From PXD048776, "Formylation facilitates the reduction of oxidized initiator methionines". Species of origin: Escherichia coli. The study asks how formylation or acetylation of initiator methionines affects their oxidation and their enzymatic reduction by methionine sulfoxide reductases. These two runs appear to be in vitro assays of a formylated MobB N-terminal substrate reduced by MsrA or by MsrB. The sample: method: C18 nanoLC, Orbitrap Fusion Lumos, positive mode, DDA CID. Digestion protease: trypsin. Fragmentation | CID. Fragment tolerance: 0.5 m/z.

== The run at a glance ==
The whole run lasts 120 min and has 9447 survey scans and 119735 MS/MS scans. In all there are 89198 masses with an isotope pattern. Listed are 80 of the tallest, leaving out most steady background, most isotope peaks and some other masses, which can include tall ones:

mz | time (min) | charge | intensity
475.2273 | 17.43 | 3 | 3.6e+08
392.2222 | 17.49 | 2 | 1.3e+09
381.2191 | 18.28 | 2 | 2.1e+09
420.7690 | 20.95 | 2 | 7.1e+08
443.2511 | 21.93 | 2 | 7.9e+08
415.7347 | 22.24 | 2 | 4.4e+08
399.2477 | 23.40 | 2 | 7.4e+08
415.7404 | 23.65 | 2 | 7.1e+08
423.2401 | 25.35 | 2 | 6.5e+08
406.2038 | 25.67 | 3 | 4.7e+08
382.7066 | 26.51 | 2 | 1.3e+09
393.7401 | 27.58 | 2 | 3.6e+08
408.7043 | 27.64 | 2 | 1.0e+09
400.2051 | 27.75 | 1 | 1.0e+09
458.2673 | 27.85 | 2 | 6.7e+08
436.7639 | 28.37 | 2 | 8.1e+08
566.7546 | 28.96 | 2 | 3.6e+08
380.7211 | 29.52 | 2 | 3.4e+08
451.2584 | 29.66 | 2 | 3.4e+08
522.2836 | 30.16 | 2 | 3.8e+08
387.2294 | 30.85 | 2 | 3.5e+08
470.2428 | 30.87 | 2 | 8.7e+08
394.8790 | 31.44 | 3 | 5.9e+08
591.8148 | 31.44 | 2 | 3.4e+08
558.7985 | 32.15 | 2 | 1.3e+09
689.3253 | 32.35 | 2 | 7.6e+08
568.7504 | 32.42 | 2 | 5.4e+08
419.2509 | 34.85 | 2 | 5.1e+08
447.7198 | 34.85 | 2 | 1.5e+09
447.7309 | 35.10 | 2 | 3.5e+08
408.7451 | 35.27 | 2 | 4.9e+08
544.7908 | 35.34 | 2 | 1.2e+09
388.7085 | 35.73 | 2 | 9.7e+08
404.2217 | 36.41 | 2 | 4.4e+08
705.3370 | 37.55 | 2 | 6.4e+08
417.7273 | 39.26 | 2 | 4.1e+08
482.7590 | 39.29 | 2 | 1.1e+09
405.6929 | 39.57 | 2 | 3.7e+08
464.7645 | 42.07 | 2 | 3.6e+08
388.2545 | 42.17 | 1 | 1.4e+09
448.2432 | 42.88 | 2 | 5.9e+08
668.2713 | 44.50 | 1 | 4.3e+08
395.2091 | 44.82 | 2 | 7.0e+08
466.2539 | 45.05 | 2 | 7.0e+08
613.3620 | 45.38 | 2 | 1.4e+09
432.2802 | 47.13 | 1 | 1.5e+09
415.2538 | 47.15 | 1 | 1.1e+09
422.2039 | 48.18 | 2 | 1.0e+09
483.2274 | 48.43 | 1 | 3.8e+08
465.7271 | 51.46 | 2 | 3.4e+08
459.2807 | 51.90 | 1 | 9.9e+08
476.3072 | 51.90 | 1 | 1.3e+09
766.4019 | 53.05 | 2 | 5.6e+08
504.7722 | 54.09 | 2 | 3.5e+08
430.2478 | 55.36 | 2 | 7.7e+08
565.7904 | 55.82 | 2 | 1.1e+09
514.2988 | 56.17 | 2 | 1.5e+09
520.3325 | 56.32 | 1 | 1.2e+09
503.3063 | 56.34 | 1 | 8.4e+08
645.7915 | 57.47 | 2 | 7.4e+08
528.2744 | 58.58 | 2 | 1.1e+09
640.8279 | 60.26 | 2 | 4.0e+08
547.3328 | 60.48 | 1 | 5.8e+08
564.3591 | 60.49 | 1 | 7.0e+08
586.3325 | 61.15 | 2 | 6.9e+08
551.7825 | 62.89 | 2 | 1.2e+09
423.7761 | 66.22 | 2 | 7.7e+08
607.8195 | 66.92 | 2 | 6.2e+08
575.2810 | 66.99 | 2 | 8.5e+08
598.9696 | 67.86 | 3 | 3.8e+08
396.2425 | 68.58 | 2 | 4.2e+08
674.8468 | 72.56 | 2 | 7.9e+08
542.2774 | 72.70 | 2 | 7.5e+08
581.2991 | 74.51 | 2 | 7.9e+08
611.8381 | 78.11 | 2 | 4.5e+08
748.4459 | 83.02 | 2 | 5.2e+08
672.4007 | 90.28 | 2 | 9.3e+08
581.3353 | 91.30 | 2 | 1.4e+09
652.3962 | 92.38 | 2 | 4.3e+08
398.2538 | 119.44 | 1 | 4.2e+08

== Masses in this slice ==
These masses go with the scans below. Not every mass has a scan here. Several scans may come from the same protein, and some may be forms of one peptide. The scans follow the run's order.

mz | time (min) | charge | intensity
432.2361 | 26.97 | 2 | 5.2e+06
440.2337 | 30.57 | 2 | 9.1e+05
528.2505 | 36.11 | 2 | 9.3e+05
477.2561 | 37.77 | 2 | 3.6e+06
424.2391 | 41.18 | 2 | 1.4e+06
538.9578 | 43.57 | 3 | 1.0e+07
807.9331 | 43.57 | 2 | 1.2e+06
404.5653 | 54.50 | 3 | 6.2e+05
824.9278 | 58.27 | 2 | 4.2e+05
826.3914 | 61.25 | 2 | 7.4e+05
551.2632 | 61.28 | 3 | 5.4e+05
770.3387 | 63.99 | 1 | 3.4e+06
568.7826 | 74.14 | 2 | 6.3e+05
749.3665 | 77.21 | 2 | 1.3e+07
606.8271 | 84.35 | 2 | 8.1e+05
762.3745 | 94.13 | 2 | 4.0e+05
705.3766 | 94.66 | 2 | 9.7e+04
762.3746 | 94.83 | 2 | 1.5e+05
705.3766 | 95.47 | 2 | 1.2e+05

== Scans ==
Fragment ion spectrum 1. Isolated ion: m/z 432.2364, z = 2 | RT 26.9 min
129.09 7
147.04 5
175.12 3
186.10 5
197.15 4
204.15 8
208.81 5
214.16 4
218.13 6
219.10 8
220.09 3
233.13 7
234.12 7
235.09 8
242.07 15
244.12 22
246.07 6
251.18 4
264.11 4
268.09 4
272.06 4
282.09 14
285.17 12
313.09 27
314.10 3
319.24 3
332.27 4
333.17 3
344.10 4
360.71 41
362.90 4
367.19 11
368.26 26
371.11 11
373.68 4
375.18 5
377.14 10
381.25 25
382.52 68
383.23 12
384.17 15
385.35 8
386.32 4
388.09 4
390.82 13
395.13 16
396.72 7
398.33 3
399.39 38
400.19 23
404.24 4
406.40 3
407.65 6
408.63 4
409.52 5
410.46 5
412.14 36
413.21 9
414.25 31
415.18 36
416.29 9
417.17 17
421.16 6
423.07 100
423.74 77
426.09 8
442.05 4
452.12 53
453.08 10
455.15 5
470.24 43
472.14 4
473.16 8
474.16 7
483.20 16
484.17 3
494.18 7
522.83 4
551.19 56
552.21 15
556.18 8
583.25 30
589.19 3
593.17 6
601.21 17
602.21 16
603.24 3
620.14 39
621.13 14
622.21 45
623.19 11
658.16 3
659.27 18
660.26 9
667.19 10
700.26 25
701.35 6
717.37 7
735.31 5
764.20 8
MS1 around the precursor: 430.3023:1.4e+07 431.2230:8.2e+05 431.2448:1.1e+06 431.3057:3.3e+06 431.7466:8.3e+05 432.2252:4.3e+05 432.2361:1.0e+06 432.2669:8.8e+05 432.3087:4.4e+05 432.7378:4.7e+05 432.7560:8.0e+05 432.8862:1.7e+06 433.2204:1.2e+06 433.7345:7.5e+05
Peptide call: AGLAVASM(+15.99)K
How sure: 99%
From: L-fucose isomerase (fucI, Q8X6R5)
Explained peaks: y1 at 147.04, y4 at 452.12, y5 at 551.19, y6 at 622.21, y7 at 735.31, y7^2 at 368.26, b3 at 242.07, b4 at 313.09, b5 at 412.14, b6 at 483.20, a3 at 214.16, a5 at 384.17, p-H2O^2 at 423.07, b5 iso1 at 413.21, y4 iso1 at 453.08, b6 iso1 at 484.17, y6 iso1 at 623.19

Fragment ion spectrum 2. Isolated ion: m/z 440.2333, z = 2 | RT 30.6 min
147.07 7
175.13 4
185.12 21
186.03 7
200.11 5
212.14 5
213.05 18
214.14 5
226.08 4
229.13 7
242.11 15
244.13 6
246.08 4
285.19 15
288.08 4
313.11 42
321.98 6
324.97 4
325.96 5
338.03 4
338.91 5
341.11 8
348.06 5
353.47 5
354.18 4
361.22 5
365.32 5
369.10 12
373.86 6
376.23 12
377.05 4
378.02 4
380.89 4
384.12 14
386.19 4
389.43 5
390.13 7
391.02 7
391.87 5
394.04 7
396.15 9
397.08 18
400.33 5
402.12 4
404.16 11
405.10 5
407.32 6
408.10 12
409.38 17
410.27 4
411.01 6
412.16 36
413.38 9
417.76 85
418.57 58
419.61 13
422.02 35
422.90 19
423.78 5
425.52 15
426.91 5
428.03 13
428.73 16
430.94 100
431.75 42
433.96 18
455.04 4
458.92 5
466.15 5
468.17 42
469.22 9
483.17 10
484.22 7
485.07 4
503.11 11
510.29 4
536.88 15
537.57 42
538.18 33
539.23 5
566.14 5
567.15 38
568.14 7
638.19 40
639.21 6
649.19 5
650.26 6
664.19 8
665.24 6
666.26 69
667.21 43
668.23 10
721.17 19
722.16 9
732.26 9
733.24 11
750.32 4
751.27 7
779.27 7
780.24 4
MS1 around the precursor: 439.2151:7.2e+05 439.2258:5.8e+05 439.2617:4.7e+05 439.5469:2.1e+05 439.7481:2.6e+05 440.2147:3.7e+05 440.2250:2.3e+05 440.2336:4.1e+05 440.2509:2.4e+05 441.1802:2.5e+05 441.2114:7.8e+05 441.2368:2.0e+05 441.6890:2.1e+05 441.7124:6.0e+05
Relative to scan 1, this peptide measures about 15.99 Da heavier. The peaks in common include that scan's b3, b4, b5, b6 and y1. Shifted by that mass, divided by the ion's charge: scan 1's y4 to 468.17, y5 to 567.15, y6 to 638.19, y7 to 751.27, y7^2 to 376.23.
Peptide call: AGLAVASM(+31.99)K
How sure: 90%
From: L-fucose isomerase (fucI, Q8X6R5)
Explained peaks: y1 at 147.07, y3 at 397.08, y4 at 468.17, y5 at 567.15, y6 at 638.19, y7 at 751.27, y7^2 at 376.23, b3 at 242.11, b4 at 313.11, b5 at 412.16, b6 at 483.17, b8 at 733.24, p-H2O^2 at 430.94, y4 iso1 at 469.22, y5 iso1 at 568.14, y6 iso1 at 639.21

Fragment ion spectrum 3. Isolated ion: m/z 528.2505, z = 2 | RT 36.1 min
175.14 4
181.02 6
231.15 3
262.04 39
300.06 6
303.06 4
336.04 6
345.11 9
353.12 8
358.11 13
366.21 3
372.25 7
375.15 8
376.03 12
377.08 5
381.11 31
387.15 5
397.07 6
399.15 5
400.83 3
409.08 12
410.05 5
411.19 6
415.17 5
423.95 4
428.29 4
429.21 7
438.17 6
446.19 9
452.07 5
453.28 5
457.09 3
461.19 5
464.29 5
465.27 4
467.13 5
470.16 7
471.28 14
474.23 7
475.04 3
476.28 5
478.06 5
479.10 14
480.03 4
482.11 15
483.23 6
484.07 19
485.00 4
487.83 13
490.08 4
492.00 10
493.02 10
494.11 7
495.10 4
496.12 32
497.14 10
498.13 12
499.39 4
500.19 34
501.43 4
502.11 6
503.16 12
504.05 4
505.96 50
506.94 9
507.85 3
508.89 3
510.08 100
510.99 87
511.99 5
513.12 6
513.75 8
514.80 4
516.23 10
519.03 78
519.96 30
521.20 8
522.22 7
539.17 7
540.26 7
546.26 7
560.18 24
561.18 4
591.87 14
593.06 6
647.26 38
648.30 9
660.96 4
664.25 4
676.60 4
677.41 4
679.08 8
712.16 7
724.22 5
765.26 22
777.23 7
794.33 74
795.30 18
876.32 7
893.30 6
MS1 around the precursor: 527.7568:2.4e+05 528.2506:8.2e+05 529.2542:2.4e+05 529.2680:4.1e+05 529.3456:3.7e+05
Peptide call: NM(+15.99)FSGGALSR
How sure: 99%
From: Protein translocase subunit SecY (secY, P0AGA4)
Explained peaks: y1 at 175.14, y3 at 375.15, y4 at 446.19, y5 at 503.16, y6 at 560.18, y7 at 647.26, y8 at 794.33, y9^2 at 471.28, b3 at 409.08, b4 at 496.12, y3-NH3 at 358.11, y4-NH3 at 429.21, b4-H2O at 478.06, b4-NH3 at 479.10, b7-NH3 at 664.25, a3 at 381.11, y2 or b2 at 262.04, p-H2O^2 at 519.03, b3 iso1 at 410.05, b4-NH3 iso1 at 480.03, b4 iso1 at 497.14, y5 iso1 at 504.05, y6 iso1 at 561.18, y7 iso1 at 648.30, y8 iso1 at 795.30

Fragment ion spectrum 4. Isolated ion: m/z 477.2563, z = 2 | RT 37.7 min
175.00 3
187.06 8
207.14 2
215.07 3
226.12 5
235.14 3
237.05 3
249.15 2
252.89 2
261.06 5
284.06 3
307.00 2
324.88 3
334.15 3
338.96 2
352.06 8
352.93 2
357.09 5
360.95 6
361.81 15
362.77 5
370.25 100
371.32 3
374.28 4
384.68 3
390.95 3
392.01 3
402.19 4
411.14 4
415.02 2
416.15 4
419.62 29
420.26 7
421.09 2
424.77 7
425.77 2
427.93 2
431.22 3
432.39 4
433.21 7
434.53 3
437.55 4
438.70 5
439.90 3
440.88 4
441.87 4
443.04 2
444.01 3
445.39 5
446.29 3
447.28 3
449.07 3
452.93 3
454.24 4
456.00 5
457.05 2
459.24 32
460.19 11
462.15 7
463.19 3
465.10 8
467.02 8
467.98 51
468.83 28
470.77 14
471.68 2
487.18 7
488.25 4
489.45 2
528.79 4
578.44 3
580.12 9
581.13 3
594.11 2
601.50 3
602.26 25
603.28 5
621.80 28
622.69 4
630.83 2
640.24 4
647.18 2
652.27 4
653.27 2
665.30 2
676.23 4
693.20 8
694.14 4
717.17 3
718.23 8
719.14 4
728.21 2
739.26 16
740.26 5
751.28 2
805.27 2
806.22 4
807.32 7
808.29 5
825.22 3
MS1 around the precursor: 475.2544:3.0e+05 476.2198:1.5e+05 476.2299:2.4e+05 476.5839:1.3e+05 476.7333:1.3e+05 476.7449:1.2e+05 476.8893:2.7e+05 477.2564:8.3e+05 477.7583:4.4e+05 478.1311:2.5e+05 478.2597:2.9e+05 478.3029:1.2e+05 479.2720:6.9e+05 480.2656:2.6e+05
Peptide call: DVHDILNK
How sure: 99%
From: L-fucose isomerase (fucI, Q8X6R5)
Explained peaks: y2 at 261.06, y4 at 487.18, y5 at 602.26, y6 at 739.26, y6^2 at 370.25, y7^2 at 419.62, b2 at 215.07, b3 at 352.06, b4 at 467.02, b5 at 580.12, b6 at 693.20, b7 at 807.32, y3-NH3 at 357.09, b4-H2O at 449.07, a2 at 187.06, p-H2O^2 at 467.98, b3 iso1 at 352.93, b5 iso1 at 581.13, y5 iso1 at 603.28, b6 iso1 at 694.14, y6 iso1 at 740.26

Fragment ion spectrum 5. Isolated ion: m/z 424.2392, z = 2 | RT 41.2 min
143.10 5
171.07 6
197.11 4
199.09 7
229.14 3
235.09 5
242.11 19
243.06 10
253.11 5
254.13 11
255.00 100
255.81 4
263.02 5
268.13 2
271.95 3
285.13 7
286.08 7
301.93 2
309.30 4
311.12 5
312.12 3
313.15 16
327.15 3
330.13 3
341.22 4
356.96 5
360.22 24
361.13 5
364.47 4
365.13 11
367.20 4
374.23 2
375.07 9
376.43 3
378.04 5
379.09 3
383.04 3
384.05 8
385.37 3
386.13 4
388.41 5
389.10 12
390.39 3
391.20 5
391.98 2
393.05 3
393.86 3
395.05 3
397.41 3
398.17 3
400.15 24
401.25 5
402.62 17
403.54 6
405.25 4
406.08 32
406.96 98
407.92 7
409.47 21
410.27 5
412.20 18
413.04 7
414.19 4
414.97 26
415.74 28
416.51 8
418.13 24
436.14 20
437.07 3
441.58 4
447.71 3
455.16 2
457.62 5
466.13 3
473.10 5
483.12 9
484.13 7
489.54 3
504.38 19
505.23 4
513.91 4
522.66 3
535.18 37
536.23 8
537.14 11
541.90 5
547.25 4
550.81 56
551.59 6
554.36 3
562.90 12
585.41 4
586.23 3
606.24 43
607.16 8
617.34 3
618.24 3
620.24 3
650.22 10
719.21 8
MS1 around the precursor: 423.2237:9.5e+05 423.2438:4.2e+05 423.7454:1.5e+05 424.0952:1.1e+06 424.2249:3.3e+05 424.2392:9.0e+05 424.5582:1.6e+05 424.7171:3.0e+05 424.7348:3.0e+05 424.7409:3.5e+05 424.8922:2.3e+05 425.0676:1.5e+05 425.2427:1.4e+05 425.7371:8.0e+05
Against scan 1, the neutral mass is about 15.99 Da lighter. The peaks in common include that scan's b3, b4, b5 and b6. Shifted by that mass, divided by the ion's charge: that scan's y4 to 436.14, y5 to 535.18, y6 to 606.24, y7^2 to 360.22.
Peptide call: AGLAVASMK
How sure: 99%
From: L-fucose isomerase (fucI, Q8X6R5)
Explained peaks: y3 at 365.13, y4 at 436.14, y5 at 535.18, y6 at 606.24, y7^2 at 360.22, b3 at 242.11, b4 at 313.15, b5 at 412.20, b6 at 483.12, y4-H2O at 418.13, b5 iso1 at 413.04, y4 iso1 at 437.07, y5 iso1 at 536.23, y6 iso1 at 607.16

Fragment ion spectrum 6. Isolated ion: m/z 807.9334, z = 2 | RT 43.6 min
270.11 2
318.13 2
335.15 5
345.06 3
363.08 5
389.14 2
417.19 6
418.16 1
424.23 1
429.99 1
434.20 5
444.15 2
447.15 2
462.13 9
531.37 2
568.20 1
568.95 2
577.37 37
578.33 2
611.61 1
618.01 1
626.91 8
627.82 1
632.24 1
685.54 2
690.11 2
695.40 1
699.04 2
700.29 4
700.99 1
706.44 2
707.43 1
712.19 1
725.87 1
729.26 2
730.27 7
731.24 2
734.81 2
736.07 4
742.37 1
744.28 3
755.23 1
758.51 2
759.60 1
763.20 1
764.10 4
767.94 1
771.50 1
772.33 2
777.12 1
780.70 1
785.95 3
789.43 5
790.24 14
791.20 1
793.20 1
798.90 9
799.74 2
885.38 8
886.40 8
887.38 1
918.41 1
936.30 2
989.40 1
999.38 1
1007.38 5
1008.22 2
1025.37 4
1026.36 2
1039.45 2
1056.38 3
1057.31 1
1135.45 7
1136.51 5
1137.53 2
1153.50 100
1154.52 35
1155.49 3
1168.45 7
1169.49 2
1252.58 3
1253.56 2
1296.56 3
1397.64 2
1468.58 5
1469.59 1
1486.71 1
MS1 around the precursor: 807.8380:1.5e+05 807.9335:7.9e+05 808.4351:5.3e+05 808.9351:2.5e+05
Peptide call: SGAFVPGIRPGEQTAK
How sure: 99%
From: Protein translocase subunit SecY (secY, P0AGA4)
Explained peaks: y4 at 447.15, y7 at 730.27, y8 at 886.40, y10 at 1056.38, y11 at 1153.50, y11^2 at 577.37, y12 at 1252.58, y12^2 at 626.91, y13^2 at 700.29, b4 at 363.08, b5 at 462.13, b8 at 729.26, b9 at 885.38, b12 at 1168.45, b13 at 1296.56, b14 at 1397.64, b15 at 1468.58, y11-H2O at 1135.45, b4-H2O at 345.06, b5-H2O at 444.15, a4 at 335.15, a5 at 434.20, p-H2O^2 at 798.90, y7 iso1 at 731.24, y8 iso1 at 887.38, y10 iso1 at 1057.31, y11 iso1 at 1154.52, b12 iso1 at 1169.49, y12 iso1 at 1253.56, b15 iso1 at 1469.59

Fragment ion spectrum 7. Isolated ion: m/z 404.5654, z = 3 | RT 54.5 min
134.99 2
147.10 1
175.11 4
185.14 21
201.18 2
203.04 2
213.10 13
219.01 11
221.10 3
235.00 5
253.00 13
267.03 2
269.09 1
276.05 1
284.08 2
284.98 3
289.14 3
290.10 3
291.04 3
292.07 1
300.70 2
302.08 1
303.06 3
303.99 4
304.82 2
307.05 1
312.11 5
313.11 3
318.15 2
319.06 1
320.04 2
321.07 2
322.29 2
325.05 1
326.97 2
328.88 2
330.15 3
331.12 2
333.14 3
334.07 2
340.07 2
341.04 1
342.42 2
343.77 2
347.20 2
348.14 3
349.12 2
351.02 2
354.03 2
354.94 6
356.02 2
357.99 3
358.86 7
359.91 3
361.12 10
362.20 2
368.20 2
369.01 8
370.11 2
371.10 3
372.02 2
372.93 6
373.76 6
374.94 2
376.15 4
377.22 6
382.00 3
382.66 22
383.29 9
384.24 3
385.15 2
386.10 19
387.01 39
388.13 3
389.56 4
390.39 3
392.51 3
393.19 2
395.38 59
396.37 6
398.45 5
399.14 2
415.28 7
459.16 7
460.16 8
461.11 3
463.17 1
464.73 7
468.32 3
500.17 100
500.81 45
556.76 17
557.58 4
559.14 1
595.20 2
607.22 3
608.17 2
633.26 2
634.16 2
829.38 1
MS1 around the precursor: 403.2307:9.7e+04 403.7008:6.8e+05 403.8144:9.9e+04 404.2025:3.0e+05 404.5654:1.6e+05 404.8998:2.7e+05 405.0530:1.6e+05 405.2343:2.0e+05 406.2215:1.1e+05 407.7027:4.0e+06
Peptide call: VLAVIGM(+15.99)LHDK
How sure: 99%
From: Dihydrofolate synthase/folylpolyglutamate synthase (folC, P08192)
Explained peaks: y6^2 at 358.86, y7^2 at 415.28, y9^2 at 500.17, y10^2 at 556.76, b2 at 213.10, b3 at 284.08, b4 at 383.29, a2 at 185.14

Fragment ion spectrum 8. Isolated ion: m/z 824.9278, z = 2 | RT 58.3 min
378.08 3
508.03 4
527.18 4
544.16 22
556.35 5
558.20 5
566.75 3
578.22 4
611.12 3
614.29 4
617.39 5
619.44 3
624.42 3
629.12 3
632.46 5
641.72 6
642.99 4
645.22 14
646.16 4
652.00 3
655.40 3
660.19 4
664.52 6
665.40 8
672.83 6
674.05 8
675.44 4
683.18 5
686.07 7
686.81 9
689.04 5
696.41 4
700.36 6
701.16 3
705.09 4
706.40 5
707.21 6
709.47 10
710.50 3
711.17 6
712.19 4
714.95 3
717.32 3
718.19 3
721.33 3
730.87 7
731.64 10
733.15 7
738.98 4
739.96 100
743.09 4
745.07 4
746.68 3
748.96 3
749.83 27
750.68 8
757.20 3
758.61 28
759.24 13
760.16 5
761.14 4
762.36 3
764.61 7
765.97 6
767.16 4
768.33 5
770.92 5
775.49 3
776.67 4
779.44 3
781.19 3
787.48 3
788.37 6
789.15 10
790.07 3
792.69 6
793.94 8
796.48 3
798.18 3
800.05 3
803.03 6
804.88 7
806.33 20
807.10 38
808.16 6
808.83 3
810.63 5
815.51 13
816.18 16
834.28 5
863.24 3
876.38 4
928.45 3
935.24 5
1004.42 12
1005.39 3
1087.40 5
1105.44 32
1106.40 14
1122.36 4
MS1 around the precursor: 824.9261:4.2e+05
Peptide call: AVPVC(+57.02)GHLGLTPQSVN
How sure: 99%
From: 3-methyl-2-oxobutanoate hydroxymethyltransferase (panB, P31057)
Explained peaks: y5 at 544.16, y6 at 645.22, y9 at 928.45, y14^2 at 739.96, b7 at 721.33, b8 at 834.28, b10 at 1004.42, b11 at 1105.44, b14^2 at 709.47, a8 at 806.33, y6 iso1 at 646.16, b10 iso1 at 1005.39, b11 iso1 at 1106.40

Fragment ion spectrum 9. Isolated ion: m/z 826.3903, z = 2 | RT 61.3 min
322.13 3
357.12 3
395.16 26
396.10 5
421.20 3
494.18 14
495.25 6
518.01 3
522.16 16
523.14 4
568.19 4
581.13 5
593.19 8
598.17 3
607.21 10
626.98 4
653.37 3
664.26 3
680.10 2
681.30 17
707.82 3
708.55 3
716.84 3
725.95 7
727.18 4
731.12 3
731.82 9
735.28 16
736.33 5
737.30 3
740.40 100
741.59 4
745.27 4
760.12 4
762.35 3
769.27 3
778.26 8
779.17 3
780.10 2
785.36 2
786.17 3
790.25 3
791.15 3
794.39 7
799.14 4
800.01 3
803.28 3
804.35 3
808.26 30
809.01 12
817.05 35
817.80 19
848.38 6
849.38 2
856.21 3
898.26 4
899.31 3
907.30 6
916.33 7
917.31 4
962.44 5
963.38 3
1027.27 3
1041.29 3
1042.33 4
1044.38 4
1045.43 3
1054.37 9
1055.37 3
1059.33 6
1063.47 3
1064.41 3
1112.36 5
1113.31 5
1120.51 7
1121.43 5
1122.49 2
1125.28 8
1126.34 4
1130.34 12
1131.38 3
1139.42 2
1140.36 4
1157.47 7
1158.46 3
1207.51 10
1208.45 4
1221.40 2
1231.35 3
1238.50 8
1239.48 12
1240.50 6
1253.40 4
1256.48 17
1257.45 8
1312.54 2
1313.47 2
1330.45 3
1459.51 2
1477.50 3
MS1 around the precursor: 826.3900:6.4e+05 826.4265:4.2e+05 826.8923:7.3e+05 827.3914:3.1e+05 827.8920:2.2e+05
Peptide call: ATPEQAFENAATVM(+15.99)R
How sure: 99%
From: 3-methyl-2-oxobutanoate hydroxymethyltransferase (panB, P31057)
Explained peaks: y2 at 322.13, y3 at 421.20, y4 at 522.16, y5 at 593.19, y6 at 664.26, y7 at 778.26, y8 at 907.30, y9 at 1054.37, y10 at 1125.28, y11 at 1253.40, y13^2 at 740.40, b6 at 598.17, b7 at 745.27, b10 at 1059.33, b11 at 1130.34, b13 at 1330.45, b14 at 1477.50, b6-NH3 at 581.13, b8-H2O at 856.21, b10-H2O at 1041.29, b10-NH3 at 1042.33, b11-H2O at 1112.36, b11-NH3 at 1113.31, b13-H2O at 1312.54, b13-NH3 at 1313.47, b14-H2O at 1459.51, p-H2O^2 at 817.05, y4 iso1 at 523.14, y7 iso1 at 779.17, y9 iso1 at 1055.37, y10 iso1 at 1126.34, b11 iso1 at 1131.38

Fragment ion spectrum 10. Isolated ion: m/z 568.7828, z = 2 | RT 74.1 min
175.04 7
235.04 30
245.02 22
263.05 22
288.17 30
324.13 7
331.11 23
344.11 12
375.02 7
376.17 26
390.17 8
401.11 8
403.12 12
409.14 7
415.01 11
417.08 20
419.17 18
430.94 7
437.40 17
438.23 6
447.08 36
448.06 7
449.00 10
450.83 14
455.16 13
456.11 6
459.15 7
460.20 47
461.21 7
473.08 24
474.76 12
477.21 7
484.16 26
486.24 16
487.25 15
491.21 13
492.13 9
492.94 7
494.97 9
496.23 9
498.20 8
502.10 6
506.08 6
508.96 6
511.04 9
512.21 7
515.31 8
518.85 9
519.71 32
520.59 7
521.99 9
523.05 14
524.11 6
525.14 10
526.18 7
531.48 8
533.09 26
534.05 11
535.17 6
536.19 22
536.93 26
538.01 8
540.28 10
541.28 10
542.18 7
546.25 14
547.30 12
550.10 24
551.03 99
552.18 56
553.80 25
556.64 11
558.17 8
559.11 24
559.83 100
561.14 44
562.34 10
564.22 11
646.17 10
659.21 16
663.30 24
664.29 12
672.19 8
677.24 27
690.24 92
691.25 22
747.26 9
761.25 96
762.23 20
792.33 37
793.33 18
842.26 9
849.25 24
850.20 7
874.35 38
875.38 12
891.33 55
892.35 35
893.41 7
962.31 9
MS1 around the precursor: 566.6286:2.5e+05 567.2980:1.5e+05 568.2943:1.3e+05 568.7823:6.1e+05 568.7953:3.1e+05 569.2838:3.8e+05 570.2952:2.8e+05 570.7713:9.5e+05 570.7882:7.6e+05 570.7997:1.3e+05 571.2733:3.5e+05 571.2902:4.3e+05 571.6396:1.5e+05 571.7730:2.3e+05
Peptide call: N(+0.98)FLAETGDIR
How sure: 98%
From: 3-methyl-2-oxobutanoate hydroxymethyltransferase (panB, P31057)
Explained peaks: y1 at 175.04, y2 at 288.17, y3 at 403.12, y4 at 460.20, y5 at 561.14, y6 at 690.24, y7 at 761.25, y8 at 874.35, b2 at 263.05, b3 at 376.17, b4 at 447.08, b6 at 677.24, b8 at 849.25, b9 at 962.31, y6-H2O at 672.19, b2-H2O at 245.02, b5-H2O at 558.17, b5-NH3 at 559.11, b6-H2O at 659.21, a2 at 235.04, a4 at 419.17, p-H2O^2 at 559.83, b4 iso1 at 448.06, y4 iso1 at 461.21, y6 iso1 at 691.25, y7 iso1 at 762.23, b8 iso1 at 850.20, y8 iso1 at 875.38

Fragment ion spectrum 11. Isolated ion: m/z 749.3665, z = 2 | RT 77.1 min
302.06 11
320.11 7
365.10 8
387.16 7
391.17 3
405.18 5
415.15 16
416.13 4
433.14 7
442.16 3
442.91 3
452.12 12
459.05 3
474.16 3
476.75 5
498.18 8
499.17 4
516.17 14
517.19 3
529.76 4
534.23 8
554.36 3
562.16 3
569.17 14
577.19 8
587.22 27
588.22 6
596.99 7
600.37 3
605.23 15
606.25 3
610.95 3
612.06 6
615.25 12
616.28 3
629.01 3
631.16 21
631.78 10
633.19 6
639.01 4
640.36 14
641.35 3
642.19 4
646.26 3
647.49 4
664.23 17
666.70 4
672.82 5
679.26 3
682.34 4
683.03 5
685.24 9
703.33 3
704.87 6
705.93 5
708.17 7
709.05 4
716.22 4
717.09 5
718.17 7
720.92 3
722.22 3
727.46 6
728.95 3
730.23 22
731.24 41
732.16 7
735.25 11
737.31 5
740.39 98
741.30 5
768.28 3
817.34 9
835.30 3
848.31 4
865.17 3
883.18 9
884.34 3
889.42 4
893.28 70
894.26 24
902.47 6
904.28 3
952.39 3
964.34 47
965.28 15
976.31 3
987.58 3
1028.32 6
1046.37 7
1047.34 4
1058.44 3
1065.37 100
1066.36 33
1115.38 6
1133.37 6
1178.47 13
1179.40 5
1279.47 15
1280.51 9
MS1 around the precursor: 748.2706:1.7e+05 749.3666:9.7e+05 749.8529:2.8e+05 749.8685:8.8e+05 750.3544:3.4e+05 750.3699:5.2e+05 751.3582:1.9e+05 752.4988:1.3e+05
Peptide call: FATITAYDYSFAK
How sure: 99%
From: 3-methyl-2-oxobutanoate hydroxymethyltransferase (panB, P31057)
Explained peaks: y3 at 365.10, y4 at 452.12, y5 at 615.25, y6 at 730.23, y7 at 893.28, y8 at 964.34, y9 at 1065.37, y10 at 1178.47, y11 at 1279.47, y11^2 at 640.36, b3 at 320.11, b4 at 433.14, b5 at 534.23, b6 at 605.23, b7 at 768.28, b8 at 883.18, b9 at 1046.37, b10 at 1133.37, b11 at 1280.51, y11-H2O^2 at 631.16, b3-H2O at 302.06, b4-H2O at 415.15, b5-H2O at 516.17, b6-H2O at 587.22, b9-H2O at 1028.32, b10-H2O at 1115.38, a4 at 405.18, a6 at 577.19, p-H2O^2 at 740.39, b6-H2O iso1 at 588.22, b6 iso1 at 606.25, y5 iso1 at 616.28, b8 iso1 at 884.34, y7 iso1 at 894.26, y8 iso1 at 965.28, y9 iso1 at 1066.36, y10 iso1 at 1179.40

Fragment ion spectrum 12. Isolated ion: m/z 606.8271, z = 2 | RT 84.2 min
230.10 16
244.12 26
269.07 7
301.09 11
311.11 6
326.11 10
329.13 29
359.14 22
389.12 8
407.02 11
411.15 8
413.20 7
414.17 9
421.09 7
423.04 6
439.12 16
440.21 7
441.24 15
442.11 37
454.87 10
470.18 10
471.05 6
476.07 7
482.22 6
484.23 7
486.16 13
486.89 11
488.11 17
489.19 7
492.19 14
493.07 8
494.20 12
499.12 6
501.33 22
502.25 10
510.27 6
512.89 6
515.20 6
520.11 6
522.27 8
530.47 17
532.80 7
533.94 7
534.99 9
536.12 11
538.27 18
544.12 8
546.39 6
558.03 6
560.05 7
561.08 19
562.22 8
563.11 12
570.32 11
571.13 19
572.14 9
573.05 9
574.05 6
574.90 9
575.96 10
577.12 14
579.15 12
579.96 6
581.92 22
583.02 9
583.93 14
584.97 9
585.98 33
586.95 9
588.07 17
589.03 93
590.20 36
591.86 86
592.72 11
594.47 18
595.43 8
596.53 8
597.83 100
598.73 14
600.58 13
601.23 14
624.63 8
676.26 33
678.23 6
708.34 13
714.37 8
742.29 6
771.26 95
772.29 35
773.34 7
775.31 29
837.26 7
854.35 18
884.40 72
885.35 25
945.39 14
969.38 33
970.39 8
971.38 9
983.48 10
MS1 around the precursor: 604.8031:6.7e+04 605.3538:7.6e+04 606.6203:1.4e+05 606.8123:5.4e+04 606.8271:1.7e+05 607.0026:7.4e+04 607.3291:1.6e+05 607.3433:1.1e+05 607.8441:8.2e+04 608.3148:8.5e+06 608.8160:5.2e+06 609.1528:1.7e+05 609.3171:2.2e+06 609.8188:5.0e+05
Peptide call: NN(+0.98)VIGLLEDPK
How sure: 60%
Other contenders: N(+0.98)NVIGLLEDPK - 35%
From: Tryptophan--tRNA ligase (trpS, P00954)
Explained peaks (top candidate): y2 at 244.12, y3 at 359.14, y4 at 488.11, y5 at 601.23, y6 at 714.37, y7 at 771.26, y8 at 884.40, y9 at 983.48, y9^2 at 492.19, b2 at 230.10, b3 at 329.13, b4 at 442.11, b5 at 499.12, b8 at 854.35, b9 at 969.38, b3-H2O at 311.11, b5-NH3 at 482.22, b7-NH3 at 708.34, b8-NH3 at 837.26, a3 at 301.09, a4 at 414.17, p-H2O^2 at 597.83, y4 iso1 at 489.19, y7 iso1 at 772.29, y8 iso1 at 885.35, b9 iso1 at 970.39

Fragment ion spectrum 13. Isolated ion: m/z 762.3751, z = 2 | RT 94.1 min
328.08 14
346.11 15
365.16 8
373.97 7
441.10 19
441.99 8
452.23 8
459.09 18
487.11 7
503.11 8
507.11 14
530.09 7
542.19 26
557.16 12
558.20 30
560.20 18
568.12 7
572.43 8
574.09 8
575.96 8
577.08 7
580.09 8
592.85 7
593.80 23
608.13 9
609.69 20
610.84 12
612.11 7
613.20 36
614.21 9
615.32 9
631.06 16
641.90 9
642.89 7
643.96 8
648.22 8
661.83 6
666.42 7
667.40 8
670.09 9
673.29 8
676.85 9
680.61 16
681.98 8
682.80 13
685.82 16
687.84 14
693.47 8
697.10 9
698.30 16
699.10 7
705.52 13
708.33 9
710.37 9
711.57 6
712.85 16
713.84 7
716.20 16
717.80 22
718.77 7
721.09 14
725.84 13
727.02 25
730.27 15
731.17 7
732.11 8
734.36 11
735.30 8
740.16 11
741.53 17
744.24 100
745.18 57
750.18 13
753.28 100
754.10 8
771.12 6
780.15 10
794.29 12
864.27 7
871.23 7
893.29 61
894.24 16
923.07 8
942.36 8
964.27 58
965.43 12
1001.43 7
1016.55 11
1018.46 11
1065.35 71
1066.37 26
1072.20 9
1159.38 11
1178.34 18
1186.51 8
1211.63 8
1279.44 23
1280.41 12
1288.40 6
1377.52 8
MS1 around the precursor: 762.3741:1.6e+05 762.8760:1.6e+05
Relative to scan 11, the neutral mass is about 26.02 Da heavier. The peaks in common include scan 11's y3, y4, y6, y7, y8, y9, y10 and y11. Shifted by that mass: that scan's b3 to 346.11, b4 to 459.09, b5 to 560.20, b7 to 794.29, b10 to 1159.38.
Peptide call: (+26.02)-FATITAYDYSFAK
How sure: 80%
Other contenders: another sequence or form - 20%
From: 3-methyl-2-oxobutanoate hydroxymethyltransferase (panB, P31057), if the peptide is right
Explained peaks: y3 at 365.16, y4 at 452.23, y6 at 730.27, y7 at 893.29, y8 at 964.27, y9 at 1065.35, y10 at 1178.34, y11 at 1279.44, b3 at 346.11, b4 at 459.09, b5 at 560.20, b7 at 794.29, b10 at 1159.38, b12 at 1377.52, b3-H2O at 328.08, b4-H2O at 441.10, b5-H2O at 542.19, b6-H2O at 613.20, b11-H2O at 1288.40, p-H2O^2 at 753.28, b6-H2O iso1 at 614.21, y6 iso1 at 731.17, y7 iso1 at 894.24, y8 iso1 at 965.43, y9 iso1 at 1066.37, y11 iso1 at 1280.41

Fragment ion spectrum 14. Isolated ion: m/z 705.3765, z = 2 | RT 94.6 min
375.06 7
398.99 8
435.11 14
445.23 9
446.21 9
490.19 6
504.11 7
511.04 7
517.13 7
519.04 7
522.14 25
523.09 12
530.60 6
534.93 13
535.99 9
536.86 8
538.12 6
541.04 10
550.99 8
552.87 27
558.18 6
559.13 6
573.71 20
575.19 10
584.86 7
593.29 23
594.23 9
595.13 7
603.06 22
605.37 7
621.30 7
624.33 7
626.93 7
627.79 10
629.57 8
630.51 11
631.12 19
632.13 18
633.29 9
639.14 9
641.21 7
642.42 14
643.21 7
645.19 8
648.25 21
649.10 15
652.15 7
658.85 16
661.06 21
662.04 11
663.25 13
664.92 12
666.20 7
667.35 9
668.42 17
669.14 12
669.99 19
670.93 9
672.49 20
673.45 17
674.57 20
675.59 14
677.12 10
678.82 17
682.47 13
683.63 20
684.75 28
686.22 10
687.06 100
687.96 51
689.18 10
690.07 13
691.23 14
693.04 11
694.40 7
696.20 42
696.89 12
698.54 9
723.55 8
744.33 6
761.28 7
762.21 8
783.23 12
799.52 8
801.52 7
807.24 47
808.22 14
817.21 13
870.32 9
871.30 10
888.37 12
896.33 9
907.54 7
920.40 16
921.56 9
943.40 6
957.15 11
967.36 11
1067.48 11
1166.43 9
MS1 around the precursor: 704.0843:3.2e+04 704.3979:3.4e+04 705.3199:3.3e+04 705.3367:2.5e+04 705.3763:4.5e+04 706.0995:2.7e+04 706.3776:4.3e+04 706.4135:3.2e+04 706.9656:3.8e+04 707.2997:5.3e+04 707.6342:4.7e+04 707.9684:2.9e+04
Peptide call: VGADFITLASM(+15.99)LR
How sure: 99%
From: L-fucose isomerase (fucI, Q8X6R5)
Explained peaks: y3 at 435.11, y4 at 522.14, y5 at 593.29, y7 at 807.24, y8 at 920.40, y9 at 1067.48, b5 at 490.19, b6 at 603.06, b8 at 817.21, b9 at 888.37, y4-H2O at 504.11, b7-H2O at 686.22, b9-H2O at 870.32, p-H2O^2 at 696.20, y4 iso1 at 523.09, y5 iso1 at 594.23, y7 iso1 at 808.22, y8 iso1 at 921.56

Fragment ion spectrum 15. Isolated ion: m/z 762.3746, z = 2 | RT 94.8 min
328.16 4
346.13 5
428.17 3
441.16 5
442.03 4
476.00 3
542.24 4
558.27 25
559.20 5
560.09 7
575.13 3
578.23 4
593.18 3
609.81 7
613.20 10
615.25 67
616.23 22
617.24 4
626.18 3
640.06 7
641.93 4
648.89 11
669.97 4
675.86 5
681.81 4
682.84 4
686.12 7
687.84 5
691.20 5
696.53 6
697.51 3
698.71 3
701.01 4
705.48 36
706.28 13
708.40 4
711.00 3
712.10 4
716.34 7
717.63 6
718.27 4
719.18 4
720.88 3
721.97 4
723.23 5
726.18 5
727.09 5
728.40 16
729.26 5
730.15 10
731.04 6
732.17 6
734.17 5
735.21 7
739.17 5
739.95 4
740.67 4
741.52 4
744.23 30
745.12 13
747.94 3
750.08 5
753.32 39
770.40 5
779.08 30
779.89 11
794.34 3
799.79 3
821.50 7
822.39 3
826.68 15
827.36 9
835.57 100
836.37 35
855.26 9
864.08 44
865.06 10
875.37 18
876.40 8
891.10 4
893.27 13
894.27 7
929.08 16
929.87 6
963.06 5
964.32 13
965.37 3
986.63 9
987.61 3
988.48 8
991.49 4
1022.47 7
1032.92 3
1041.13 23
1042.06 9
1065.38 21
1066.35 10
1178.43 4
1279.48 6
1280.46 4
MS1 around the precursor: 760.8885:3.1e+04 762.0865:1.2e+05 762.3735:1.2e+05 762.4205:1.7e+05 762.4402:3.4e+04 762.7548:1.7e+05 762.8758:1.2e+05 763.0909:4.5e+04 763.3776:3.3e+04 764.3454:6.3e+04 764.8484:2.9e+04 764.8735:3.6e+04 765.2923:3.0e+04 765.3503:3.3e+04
Against scan 11, the neutral mass is about 26.02 Da heavier. The peaks in common include that scan's y5, y6, y7, y8, y9, y10 and y11. Moved by the same mass: scan 11's b3 to 346.13, b5 to 560.09, b7 to 794.34.
Peptide call: (+26.02)-FATITAYDYSFAK
How sure: 85%
Other contenders: another sequence or form - 15%
From: 3-methyl-2-oxobutanoate hydroxymethyltransferase (panB, P31057)
Explained peaks: y5 at 615.25, y6 at 730.15, y7 at 893.27, y8 at 964.32, y9 at 1065.38, y10 at 1178.43, y11 at 1279.48, b3 at 346.13, b5 at 560.09, b7 at 794.34, y7-H2O at 875.37, b3-H2O at 328.16, b4-H2O at 441.16, b5-H2O at 542.24, b6-H2O at 613.20, p-H2O^2 at 753.32, y5 iso1 at 616.23, y7 iso1 at 894.27, y8 iso1 at 965.37, y9 iso1 at 1066.35, y11 iso1 at 1280.46

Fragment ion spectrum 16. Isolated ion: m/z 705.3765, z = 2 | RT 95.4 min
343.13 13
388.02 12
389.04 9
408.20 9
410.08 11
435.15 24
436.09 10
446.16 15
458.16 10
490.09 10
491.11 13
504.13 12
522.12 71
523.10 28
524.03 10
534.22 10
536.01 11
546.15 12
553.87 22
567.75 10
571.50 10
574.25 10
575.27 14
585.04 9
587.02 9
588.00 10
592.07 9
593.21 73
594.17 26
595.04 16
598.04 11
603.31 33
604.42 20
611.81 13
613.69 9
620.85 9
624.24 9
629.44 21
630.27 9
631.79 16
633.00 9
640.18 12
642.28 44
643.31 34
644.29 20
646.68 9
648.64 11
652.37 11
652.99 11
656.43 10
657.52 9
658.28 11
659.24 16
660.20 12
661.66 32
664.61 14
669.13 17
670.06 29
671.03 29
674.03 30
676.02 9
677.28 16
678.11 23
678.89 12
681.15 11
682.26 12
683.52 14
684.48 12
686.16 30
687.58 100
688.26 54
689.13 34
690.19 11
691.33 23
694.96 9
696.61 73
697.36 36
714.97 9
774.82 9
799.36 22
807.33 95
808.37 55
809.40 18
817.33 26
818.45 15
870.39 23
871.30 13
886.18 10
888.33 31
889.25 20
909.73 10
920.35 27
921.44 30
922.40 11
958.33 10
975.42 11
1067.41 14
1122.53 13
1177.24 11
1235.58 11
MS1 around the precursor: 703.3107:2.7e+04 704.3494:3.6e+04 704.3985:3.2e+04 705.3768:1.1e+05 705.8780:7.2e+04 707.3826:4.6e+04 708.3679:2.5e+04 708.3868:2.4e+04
Same precursor as scan 14. Recurring here: that scan's b8, b9, y3, y4, y5, y7, y8 and y9.
Peptide call: VGADFITLASM(+15.99)LR
How sure: 99%
From: L-fucose isomerase (fucI, Q8X6R5)
Explained peaks: y3 at 435.15, y4 at 522.12, y5 at 593.21, y7 at 807.33, y8 at 920.35, y9 at 1067.41, b4 at 343.13, b5 at 490.09, b6 at 603.31, b8 at 817.33, b9 at 888.33, b10 at 975.42, b11 at 1122.53, b12 at 1235.58, y4-H2O at 504.13, b8-H2O at 799.36, b9-H2O at 870.39, p-H2O^2 at 696.61, p-NH3^2 at 697.36, y4 iso1 at 523.10, y5 iso1 at 594.17, y7 iso1 at 808.37, b8 iso1 at 818.45, b9-H2O iso1 at 871.30, b9 iso1 at 889.25

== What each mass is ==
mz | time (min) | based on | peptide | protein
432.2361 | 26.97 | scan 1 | AGLAVASM(+15.99)K | fucI
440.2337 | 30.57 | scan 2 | AGLAVASM(+31.99)K | fucI
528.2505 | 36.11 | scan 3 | NM(+15.99)FSGGALSR | secY
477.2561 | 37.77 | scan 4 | DVHDILNK | fucI
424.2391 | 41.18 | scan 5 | AGLAVASMK | fucI
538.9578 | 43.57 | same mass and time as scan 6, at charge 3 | SGAFVPGIRPGEQTAK | secY
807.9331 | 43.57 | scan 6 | SGAFVPGIRPGEQTAK | secY
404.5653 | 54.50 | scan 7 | VLAVIGM(+15.99)LHDK | folC
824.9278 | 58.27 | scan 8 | AVPVC(+57.02)GHLGLTPQSVN | panB
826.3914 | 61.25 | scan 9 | ATPEQAFENAATVM(+15.99)R | panB
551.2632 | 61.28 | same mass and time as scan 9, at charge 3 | ATPEQAFENAATVM(+15.99)R | panB
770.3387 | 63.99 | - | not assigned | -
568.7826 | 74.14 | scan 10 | N(+0.98)FLAETGDIR | panB
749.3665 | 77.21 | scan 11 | FATITAYDYSFAK | panB
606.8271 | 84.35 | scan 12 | NN(+0.98)VIGLLEDPK (site uncertain) | trpS
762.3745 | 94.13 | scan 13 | (+26.02)-FATITAYDYSFAK (uncertain) | panB, if the peptide is right
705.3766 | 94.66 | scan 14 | VGADFITLASM(+15.99)LR | fucI
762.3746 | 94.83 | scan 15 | (+26.02)-FATITAYDYSFAK | panB
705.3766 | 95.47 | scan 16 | VGADFITLASM(+15.99)LR | fucI

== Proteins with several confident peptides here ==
- Scans 1, 2, 4, 5, 14 and 16: 3 peptides of L-fucose isomerase (fucI, Q8X6R5). These scans cover residues 165-173, 486-493 and 536-548 of its 591 residues.
- Scans 3 and 6: 2 peptides of Protein translocase subunit SecY (secY, P0AGA4). These scans cover residues 65-74 and 349-364 of its 443 residues.
- Scans 8, 9, 10, 11 and 15: 4 peptides of 3-methyl-2-oxobutanoate hydroxymethyltransferase (panB, P31057). These scans cover residues 19-31, 91-105, 130-145 and 232-241 of its 264 residues. Scan 13 may belong here too.